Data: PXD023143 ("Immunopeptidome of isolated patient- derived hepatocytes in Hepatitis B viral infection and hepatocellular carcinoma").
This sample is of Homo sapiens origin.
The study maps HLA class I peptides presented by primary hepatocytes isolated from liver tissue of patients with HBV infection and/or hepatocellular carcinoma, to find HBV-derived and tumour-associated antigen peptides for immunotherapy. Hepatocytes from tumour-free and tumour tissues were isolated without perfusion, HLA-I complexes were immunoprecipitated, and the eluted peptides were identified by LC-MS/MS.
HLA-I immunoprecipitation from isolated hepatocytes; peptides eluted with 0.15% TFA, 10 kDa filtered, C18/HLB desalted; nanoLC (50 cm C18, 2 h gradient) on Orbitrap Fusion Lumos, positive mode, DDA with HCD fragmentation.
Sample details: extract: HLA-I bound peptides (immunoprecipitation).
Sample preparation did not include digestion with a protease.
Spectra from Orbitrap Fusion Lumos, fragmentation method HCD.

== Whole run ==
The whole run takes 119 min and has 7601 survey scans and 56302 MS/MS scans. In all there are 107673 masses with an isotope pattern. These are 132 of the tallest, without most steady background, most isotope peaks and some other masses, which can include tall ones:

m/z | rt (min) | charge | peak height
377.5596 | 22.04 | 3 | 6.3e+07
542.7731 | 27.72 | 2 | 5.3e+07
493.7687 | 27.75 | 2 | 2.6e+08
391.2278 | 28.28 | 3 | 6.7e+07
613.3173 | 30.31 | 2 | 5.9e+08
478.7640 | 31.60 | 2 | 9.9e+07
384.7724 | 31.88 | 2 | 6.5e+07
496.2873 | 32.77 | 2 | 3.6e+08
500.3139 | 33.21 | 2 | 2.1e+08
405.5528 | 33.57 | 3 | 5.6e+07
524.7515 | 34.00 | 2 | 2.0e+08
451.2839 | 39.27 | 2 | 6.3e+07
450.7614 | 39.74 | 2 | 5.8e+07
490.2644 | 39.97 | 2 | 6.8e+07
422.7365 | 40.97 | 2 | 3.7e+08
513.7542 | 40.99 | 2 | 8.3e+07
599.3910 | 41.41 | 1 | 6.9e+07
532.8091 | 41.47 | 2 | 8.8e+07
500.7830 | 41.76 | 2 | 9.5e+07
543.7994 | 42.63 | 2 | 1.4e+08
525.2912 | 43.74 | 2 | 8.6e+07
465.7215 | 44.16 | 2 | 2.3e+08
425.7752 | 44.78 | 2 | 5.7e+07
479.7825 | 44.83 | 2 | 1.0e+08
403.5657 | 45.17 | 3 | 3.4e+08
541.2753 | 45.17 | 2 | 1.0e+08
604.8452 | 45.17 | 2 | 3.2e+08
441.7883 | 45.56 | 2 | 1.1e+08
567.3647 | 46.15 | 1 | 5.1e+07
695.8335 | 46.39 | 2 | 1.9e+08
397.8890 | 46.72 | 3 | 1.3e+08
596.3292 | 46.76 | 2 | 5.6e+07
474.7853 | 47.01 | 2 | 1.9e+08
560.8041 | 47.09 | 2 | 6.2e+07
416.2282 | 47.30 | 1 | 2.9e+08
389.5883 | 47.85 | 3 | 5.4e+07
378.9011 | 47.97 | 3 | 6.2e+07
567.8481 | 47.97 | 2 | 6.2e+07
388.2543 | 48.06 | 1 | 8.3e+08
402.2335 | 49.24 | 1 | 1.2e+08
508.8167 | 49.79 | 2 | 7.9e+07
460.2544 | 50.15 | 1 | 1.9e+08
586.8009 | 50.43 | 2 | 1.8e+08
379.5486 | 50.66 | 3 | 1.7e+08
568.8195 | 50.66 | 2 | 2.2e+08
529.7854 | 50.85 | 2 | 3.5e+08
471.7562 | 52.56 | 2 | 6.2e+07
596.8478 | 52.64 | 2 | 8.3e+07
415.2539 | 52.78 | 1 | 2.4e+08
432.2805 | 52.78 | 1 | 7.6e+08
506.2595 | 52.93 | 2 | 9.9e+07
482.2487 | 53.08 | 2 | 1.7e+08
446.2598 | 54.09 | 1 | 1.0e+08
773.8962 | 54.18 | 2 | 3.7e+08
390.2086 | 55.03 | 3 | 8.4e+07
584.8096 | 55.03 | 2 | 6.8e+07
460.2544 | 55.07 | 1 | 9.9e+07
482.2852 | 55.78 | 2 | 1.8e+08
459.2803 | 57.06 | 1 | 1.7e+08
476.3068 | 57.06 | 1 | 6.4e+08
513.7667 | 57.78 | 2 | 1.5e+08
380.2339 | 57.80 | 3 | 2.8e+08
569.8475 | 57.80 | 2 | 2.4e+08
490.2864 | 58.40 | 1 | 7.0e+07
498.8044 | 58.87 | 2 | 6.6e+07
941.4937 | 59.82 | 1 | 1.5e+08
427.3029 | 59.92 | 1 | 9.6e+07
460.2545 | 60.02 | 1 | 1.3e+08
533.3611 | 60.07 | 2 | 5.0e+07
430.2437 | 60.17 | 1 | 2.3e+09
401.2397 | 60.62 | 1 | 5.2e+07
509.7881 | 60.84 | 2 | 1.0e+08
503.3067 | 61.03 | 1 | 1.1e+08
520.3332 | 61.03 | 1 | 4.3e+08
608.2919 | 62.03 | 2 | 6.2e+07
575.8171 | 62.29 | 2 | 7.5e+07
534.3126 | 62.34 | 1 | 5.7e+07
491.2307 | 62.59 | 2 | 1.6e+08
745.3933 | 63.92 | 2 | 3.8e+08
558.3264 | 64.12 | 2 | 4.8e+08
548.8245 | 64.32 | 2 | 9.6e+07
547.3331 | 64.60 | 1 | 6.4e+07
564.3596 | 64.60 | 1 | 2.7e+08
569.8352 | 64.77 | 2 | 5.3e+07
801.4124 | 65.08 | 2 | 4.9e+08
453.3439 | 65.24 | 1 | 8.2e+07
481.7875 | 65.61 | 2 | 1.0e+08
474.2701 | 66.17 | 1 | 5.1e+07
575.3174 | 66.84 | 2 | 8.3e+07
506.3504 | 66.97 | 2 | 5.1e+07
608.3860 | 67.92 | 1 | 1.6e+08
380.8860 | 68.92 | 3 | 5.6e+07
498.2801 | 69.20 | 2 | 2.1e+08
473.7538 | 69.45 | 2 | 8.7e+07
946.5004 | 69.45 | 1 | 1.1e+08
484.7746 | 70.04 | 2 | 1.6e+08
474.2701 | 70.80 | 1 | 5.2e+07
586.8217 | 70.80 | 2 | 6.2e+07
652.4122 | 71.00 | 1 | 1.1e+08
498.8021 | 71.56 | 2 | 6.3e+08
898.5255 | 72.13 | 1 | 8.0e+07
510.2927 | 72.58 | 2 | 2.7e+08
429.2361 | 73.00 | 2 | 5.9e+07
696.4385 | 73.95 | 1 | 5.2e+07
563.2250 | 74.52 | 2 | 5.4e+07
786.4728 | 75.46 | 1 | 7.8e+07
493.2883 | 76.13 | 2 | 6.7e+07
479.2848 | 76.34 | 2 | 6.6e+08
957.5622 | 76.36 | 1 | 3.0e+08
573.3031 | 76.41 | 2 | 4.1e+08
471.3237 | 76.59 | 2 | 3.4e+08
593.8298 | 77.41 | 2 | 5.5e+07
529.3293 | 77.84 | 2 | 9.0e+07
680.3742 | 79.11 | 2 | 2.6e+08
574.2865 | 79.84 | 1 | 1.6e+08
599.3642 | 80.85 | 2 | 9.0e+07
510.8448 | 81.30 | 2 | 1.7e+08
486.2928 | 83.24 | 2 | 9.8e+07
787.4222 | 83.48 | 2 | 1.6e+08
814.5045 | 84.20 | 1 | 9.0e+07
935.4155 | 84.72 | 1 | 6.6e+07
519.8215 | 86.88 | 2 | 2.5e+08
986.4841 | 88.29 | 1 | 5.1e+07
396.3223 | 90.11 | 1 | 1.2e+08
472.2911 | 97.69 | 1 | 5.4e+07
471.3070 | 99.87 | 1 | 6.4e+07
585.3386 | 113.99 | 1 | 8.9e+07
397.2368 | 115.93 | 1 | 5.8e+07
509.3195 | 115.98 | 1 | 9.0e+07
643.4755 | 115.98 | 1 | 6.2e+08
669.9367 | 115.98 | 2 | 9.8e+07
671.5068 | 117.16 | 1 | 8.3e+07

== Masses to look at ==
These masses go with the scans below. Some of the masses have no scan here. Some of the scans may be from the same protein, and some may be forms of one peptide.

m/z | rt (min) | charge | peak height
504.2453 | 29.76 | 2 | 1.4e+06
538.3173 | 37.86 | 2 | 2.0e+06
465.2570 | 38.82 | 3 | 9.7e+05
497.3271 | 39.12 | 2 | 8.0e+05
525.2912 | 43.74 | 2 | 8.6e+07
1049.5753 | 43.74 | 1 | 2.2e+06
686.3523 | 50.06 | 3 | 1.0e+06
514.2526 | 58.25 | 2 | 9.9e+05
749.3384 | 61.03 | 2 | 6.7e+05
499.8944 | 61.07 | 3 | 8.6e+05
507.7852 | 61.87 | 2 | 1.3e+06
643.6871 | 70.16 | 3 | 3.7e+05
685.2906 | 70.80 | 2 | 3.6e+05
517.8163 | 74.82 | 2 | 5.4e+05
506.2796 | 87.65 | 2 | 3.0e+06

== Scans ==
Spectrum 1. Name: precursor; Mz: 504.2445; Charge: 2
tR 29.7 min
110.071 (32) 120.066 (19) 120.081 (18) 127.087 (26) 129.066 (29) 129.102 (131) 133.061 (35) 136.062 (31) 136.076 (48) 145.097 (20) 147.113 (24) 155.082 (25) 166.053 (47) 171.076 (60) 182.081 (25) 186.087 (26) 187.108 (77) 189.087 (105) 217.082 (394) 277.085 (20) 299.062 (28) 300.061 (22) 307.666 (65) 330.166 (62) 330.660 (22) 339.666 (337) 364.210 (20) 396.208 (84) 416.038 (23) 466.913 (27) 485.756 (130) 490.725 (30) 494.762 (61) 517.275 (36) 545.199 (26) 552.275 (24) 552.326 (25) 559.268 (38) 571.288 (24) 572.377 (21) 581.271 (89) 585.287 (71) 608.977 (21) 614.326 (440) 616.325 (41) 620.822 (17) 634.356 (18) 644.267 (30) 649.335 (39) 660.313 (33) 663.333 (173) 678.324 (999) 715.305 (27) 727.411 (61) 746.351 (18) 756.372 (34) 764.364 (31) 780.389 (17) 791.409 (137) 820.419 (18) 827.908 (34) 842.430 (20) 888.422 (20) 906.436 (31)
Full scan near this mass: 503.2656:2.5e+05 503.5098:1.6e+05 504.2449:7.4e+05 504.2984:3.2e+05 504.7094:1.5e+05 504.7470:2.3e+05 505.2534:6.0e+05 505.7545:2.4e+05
Fragment ions:
120.07  y1
581.27  y5
678.32  y6
339.67  y6^2
791.41  y7
396.21  y7^2
906.44  y8
217.08  b2
330.17  b3
888.42  b8
517.28  y5-64
614.33  y6-64
660.31  y6-18
307.67  y6-64^2
330.66  y6-18^2
727.41  y7-64
364.21  y7-64^2
189.09  a2
559.27  internal PSRM(+15.99)A
Shortlist:
  TDLPSRM(+15.99)AT (prob. 98%)

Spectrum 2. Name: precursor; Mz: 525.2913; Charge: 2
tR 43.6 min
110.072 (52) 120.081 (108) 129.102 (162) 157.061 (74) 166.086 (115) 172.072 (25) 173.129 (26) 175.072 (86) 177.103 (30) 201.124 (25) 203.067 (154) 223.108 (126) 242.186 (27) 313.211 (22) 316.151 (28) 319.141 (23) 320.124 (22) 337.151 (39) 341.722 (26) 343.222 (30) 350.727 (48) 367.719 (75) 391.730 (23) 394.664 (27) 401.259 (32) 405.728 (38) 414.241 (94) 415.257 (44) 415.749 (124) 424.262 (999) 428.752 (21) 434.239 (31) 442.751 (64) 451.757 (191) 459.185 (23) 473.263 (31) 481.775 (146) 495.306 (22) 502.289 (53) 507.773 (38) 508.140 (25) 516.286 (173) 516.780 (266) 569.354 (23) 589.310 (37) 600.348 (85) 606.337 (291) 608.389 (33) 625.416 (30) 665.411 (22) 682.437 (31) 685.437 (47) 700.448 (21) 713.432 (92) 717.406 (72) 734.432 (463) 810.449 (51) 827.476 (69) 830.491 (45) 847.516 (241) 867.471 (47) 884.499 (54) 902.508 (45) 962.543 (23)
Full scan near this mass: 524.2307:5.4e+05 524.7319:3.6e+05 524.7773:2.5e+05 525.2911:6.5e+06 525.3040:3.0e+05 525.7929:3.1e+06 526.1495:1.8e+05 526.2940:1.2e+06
Fragment ions:
166.09  y1
223.11  y2
337.15  y3
606.34  y5
734.43  y6
367.72  y6^2
847.52  y7
424.26  y7^2
962.54  y8
481.78  y8^2
203.07  b2
316.15  b3
600.35  b5
713.43  b6
827.48  b7
414.24  b7^2
884.50  b8
442.75  b8^2
319.14  y3-18
320.12  y3-17
589.31  y5-17
717.41  y6-17
830.49  y7-17
415.75  y7-17^2
473.26  y8-17^2
810.45  b7-17
405.73  b7-17^2
867.47  b8-17
434.24  b8-17^2
175.07  a2
685.44  a6
516.29  p-18^2
516.78  p-17^2
172.07  internal NG
242.19  internal LK
120.08  imm F
Shortlist:
  SDLKRINGF (prob. 99%)

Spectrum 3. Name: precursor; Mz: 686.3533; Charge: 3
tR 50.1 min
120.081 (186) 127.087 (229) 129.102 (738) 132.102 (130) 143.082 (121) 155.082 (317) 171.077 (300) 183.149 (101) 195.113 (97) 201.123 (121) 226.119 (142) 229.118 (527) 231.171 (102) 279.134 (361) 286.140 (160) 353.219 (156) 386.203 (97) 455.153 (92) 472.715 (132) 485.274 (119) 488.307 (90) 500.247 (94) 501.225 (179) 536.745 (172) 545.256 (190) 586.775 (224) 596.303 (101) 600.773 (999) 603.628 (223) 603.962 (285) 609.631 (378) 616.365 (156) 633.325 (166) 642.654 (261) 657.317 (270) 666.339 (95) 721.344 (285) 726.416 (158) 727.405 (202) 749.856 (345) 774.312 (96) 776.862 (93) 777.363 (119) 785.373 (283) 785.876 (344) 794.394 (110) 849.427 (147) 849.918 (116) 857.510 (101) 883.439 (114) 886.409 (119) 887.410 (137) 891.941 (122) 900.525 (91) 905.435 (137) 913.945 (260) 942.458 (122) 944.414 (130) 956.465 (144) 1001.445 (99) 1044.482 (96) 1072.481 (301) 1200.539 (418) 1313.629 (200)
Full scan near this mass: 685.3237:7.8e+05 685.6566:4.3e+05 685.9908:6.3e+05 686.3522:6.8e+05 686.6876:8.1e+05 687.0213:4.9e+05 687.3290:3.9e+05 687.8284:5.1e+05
Fragment ions:
132.10  y1
231.17  y2
488.31  y4
616.37  y6
857.51  y8
455.15  b4
774.31  b6
944.41  b8
472.72  b8^2
1001.45  b9
501.23  b9^2
1072.48  b10
536.75  b10^2
1200.54  b11
600.77  b11^2
1313.63  b12
657.32  b12^2
721.34  b13^2
749.86  b14^2
785.37  b15^2
849.43  b16^2
913.95  b17^2
726.42  y7-18
727.41  y7-17
776.86  b15-17^2
905.44  b17-17^2
1044.48  a10
201.12  internal EV-28
229.12  internal EV
386.20  internal GAKE
777.36  b15-17^2+i
785.88  b15^2+i
Shortlist:
  SDDHYRVAGAQIQGAKEVL (prob. 99%)

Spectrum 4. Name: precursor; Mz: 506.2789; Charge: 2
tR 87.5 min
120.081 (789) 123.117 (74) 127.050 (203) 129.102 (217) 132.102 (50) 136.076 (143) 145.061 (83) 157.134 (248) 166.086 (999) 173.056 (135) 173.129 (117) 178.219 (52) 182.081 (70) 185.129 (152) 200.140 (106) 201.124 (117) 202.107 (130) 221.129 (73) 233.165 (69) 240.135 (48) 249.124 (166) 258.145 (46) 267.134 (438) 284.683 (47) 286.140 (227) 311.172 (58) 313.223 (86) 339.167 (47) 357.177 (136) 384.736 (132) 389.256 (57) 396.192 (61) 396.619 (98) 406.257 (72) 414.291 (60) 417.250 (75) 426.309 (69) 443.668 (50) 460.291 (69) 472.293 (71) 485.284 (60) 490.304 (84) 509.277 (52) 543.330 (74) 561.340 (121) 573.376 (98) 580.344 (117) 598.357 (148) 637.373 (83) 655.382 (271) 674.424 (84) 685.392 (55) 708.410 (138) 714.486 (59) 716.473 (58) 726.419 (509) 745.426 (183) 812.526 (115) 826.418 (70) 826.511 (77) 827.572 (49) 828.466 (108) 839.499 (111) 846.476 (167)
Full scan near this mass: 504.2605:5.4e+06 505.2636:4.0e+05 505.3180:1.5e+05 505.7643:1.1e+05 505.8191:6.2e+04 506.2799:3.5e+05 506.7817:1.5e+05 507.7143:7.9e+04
Fragment ions:
166.09  y1
267.13  y2
655.38  y5
726.42  y6
839.50  y7
173.06  b2
286.14  b3
357.18  b4
598.36  b6
745.43  b7
846.48  b8
249.12  y2-18
396.19  y3-18
509.28  y4-18
637.37  y5-18
708.41  y6-18
339.17  b4-18
580.34  b6-18
828.47  b8-18
145.06  a2
258.15  a3
157.13  internal LA-28
185.13  internal LA
200.14  internal AK
313.22  internal LAK
389.26  internal KLF
426.31  internal LAKL
460.29  internal AKLF
490.30  internal KLFT
120.08  imm F
Shortlist:
  GDLAKLFTF (prob. 99%)

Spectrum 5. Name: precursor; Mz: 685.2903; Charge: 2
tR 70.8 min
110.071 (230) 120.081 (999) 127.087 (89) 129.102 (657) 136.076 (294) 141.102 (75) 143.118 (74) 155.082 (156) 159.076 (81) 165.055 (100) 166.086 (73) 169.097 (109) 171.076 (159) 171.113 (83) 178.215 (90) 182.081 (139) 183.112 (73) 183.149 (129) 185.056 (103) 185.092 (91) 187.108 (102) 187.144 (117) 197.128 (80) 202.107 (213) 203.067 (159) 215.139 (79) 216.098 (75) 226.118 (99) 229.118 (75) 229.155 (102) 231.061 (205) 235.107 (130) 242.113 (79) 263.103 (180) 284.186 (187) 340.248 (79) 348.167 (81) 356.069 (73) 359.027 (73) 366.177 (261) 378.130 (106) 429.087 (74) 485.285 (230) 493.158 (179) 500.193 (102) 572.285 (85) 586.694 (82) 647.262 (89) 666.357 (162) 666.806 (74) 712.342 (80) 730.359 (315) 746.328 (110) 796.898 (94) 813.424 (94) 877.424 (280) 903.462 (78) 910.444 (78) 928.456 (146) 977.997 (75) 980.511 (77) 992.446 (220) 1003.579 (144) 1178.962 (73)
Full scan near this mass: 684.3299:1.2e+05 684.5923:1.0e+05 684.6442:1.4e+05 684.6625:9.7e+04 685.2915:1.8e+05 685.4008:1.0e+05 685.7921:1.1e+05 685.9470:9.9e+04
Fragment ions:
572.29  y5
730.36  y7
877.42  y8
992.45  y9
231.06  b2
378.13  b3
493.16  b4
666.36  y7-64
712.34  y7-18
813.42  y8-64
928.46  y9-64
203.07  a2
110.07  imm H
120.08  imm F
Shortlist:
  DDFDFGTM(+15.99)GHVI (prob. 90%)

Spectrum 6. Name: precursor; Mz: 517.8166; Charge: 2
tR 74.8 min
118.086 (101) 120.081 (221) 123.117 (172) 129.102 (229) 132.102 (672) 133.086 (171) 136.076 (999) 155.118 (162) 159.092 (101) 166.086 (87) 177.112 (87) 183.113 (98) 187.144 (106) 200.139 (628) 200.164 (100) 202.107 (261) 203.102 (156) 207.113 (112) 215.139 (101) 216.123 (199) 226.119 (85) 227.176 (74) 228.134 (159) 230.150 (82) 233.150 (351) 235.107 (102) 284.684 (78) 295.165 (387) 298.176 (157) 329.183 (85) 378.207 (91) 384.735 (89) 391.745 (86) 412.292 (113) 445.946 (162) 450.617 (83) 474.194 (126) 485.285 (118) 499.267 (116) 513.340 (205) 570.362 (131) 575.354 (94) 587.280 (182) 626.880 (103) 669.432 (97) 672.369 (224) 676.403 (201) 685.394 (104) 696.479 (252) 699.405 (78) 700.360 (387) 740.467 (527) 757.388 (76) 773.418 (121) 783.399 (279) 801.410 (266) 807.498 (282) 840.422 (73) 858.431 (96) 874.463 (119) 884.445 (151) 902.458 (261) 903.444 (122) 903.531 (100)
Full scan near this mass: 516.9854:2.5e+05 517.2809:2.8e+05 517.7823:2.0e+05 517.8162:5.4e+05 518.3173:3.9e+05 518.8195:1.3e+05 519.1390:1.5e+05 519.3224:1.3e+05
Fragment ions:
132.10  y1
295.17  y2
807.50  y7
228.13  b2
329.18  b3
570.36  b5
669.43  b6
740.47  b7
903.53  b8
200.14  a2
412.29  internal KIVA
136.08  imm Y
Shortlist:
  NLTKIVAYL (prob. 99%)

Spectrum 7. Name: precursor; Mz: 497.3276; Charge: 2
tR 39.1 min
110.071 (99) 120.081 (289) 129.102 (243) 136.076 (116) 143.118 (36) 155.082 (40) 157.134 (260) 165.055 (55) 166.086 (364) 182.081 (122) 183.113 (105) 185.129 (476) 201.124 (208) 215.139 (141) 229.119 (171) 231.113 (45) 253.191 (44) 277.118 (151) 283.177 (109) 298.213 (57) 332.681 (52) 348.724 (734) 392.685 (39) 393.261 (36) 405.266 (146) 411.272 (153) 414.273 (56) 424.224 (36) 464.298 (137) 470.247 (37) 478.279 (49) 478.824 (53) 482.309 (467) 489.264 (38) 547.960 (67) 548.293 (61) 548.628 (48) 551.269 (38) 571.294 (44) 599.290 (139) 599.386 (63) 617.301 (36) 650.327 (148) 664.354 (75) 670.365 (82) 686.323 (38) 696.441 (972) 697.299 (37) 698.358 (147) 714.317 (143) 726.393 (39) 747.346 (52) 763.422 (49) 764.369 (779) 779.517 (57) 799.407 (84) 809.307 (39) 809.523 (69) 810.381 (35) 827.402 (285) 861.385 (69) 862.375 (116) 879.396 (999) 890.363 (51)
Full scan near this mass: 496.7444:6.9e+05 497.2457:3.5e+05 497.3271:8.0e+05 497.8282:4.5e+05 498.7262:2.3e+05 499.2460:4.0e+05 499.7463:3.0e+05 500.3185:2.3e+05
Fragment ions:
215.14  y2
414.27  y4
599.39  y6
696.44  y7
348.72  y7^2
809.52  y8
405.27  y8^2
185.13  b2
298.21  b3
779.52  b8
157.13  a2
283.18  internal PGK
411.27  internal PGKK
482.31  internal PGKKA
Shortlist:
  ALIPGKKAPV (prob. 99%)
Looks chimeric with: IDNGRAAEF, 2+, precursor 496.74. Ions: y1 166.09, b2 229.12, y6 650.33, b7 698.36, y7 764.37, b8 827.40, y8 879.40

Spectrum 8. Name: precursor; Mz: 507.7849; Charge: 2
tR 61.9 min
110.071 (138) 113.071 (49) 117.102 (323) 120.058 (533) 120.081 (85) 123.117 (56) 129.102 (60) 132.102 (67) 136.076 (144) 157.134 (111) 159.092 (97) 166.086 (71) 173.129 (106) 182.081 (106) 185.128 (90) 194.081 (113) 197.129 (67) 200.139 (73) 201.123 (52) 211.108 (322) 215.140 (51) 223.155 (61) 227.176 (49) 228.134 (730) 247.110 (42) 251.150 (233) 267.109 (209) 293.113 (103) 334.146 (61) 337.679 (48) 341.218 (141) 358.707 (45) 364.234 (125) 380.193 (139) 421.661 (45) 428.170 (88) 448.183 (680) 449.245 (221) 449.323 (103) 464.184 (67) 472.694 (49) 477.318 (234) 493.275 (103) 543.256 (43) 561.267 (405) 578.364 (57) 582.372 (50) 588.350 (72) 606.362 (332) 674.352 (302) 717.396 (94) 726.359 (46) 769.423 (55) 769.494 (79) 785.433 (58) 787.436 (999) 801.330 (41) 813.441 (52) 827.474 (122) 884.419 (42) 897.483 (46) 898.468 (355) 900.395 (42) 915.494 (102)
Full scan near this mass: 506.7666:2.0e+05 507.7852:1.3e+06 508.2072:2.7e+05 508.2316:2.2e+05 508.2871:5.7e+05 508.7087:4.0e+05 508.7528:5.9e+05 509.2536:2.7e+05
Fragment ions:
182.08  y1
448.18  y3
561.27  y4
674.35  y5
337.68  y5^2
787.44  y6
915.49  y7
228.13  b2
341.22  b3
293.11  y2-18
543.26  y4-18
769.42  y6-18
897.48  y7-18
898.47  y7-17
449.25  y7-18^2
211.11  b2-17
200.14  a2
223.16  internal LH-28
227.18  internal LI
251.15  internal LH
267.11  internal HE
364.23  internal ILH
380.19  internal LHE
477.32  internal LILH
493.28  internal ILHE
110.07  imm H
136.08  imm Y
Shortlist:
  VQLILHEY (prob. 99%)

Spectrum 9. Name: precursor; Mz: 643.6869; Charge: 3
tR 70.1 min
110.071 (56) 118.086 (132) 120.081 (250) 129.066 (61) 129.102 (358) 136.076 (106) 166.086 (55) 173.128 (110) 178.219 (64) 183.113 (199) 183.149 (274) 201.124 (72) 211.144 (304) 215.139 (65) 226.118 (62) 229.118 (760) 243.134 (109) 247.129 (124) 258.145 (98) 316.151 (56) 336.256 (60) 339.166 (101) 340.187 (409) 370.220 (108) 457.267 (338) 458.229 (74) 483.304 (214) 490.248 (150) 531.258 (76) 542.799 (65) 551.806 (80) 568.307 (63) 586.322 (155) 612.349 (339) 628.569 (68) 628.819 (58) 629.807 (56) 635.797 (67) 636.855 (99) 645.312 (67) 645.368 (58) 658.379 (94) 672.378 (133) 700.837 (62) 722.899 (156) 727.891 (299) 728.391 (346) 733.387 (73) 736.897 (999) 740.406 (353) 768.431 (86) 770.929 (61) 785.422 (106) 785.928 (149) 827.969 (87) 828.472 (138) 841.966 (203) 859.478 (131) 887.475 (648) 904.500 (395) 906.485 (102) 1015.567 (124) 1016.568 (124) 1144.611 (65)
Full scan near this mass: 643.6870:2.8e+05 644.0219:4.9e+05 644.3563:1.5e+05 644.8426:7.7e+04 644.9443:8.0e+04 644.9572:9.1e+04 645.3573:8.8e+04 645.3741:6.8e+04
Fragment ions:
118.09  y1
247.13  y2
457.27  y4
370.22  b4
483.30  b5
612.35  b6
740.41  b7
887.48  b8
1015.57  b9
551.81  b10^2
636.86  b12^2
672.38  b13^2
736.90  b14^2
785.42  b15^2
841.97  b16^2
906.49  b17^2
229.12  y2-18
586.32  y11-18^2
542.80  b10-18^2
727.89  b14-18^2
728.39  b14-17^2
859.48  a8
129.07  internal GA
173.13  internal SL-28
183.11  internal SL-18
183.15  internal PL-28
201.12  internal SL
211.14  internal PL
215.14  internal LE-28
243.13  internal LE
258.15  internal SLG
340.19  internal EPL
120.08  imm F
785.93  b15^2+i
1016.57  b9+i
Shortlist:
  RAAALEQFKSLGAEPLEV (prob. 99%)

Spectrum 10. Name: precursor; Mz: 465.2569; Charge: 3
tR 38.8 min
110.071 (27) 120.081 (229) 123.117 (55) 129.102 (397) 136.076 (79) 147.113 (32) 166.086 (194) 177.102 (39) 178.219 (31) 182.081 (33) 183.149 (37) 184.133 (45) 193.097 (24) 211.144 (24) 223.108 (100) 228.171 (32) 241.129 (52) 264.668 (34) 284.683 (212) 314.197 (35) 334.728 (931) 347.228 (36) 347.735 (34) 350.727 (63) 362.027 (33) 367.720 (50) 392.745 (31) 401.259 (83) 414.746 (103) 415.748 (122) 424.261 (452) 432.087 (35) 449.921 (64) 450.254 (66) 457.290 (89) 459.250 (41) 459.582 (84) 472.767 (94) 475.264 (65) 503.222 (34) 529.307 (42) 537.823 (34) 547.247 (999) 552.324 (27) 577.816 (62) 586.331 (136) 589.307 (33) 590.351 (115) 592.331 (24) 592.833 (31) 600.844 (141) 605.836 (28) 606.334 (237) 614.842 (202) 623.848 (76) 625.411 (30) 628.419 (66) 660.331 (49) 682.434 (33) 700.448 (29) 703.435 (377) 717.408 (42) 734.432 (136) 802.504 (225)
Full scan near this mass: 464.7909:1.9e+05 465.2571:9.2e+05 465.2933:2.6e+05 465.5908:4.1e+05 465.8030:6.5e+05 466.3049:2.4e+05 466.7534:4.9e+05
Relative to scan 2, the neutral mass is about 344.18 Da heavier. The peaks in common include scan 2's y1, y2, y5, y6, y6^2 and y7^2. Moved by the same mass, divided by the ion's charge: scan 2's b2 to 547.25 (b5 here), b3 to 660.33 (b6 here), b7^2 to 586.33 (b10^2 here), b8^2 to 614.84 (b11^2 here).
Fragment ions:
166.09  y1
223.11  y2
606.33  y5
734.43  y6
367.72  y6^2
424.26  y7^2
547.25  b5
660.33  b6
472.77  b8^2
529.31  b9^2
586.33  b10^2
614.84  b11^2
589.31  y5-17
717.41  y6-17
415.75  y7-17^2
241.13  b2-17
577.82  b10-17^2
605.84  b11-18^2
459.25  p-18^3
459.58  p-17^3
120.08  imm F
Shortlist:
  TRSSDLKRINGF (prob. 99%)

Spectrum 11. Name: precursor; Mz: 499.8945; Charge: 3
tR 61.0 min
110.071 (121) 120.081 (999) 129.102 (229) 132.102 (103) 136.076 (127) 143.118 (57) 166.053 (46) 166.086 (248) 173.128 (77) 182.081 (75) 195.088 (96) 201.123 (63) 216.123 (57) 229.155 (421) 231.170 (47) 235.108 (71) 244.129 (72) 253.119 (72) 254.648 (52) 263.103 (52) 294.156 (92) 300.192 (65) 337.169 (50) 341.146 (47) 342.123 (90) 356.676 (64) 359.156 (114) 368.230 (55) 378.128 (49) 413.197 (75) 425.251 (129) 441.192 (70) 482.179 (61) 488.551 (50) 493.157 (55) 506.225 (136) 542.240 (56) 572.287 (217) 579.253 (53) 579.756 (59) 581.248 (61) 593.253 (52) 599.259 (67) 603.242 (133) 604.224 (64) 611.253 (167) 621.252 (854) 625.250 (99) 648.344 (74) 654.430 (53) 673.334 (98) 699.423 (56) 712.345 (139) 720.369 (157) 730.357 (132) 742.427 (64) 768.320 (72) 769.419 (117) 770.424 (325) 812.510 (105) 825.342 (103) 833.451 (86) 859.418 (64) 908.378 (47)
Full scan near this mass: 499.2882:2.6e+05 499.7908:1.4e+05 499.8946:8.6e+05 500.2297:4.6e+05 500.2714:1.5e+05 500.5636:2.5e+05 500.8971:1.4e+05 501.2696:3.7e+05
Against scan 5, this peptide measures about 128.10 Da heavier. The peaks in common include that scan's y5 and y7. Moved by the same mass: scan 5's b2 to 359.16 (b3 here), b3 to 506.23 (b4 here), b4 to 621.25 (b5 here).
Fragment ions:
132.10  y1
231.17  y2
368.23  y3
425.25  y4
572.29  y5
673.33  y6
337.17  y6^2
730.36  y7
244.13  b2
359.16  b3
506.23  b4
621.25  b5
768.32  b6
825.34  b7
712.35  y7-18
356.68  y7-18^2
859.42  y8-18
341.15  b3-18
603.24  b5-18
604.22  b5-17
908.38  b8-18
625.25  b11-18^2
593.25  a5
195.09  internal GH
235.11  internal DF-28
263.10  internal DF
294.16  internal GHV
342.12  internal M(+15.99)GH
378.13  internal DDF
441.19  internal M(+15.99)GHV
493.16  internal DDFD
110.07  imm H
120.08  imm F
Shortlist:
  KDDFDFGTM(+15.99)GHVI (prob. 99%)

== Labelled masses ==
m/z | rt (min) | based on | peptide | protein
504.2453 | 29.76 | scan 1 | TDLPSRM(+15.99)AT | NNT
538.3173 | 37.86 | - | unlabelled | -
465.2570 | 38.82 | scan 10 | TRSSDLKRINGF | FAM162A
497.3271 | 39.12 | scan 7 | ALIPGKKAPV | NNT
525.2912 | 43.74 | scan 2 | SDLKRINGF | FAM162A
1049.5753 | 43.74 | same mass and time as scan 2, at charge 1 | SDLKRINGF | FAM162A
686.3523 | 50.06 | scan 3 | SDDHYRVAGAQIQGAKEVL | NNT
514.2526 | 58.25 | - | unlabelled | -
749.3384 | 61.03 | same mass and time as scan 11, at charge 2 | KDDFDFGTM(+15.99)GHVI | NNT
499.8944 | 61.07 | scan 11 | KDDFDFGTM(+15.99)GHVI | NNT
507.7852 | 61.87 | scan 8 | VQLILHEY | DRG2
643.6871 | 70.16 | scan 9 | RAAALEQFKSLGAEPLEV | NNT
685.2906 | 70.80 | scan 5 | DDFDFGTM(+15.99)GHVI | NNT
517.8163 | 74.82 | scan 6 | NLTKIVAYL | NNT
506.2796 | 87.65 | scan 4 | GDLAKLFTF | PLXND1

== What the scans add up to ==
- Scans 1, 3, 5, 6, 7, 9 and 11: 7 peptides of NAD(P) transhydrogenase, mitochondrial (NNT, Q13423). These scans cover residues 102-120, 259-276, 318-327, 374-382, 411-423 and 736-744 of its 1086 residues.
- Scans 2 and 10: 2 peptides of Protein FAM162A (FAM162A, Q96A26). These scans cover residues 29-40 of its 154 residues.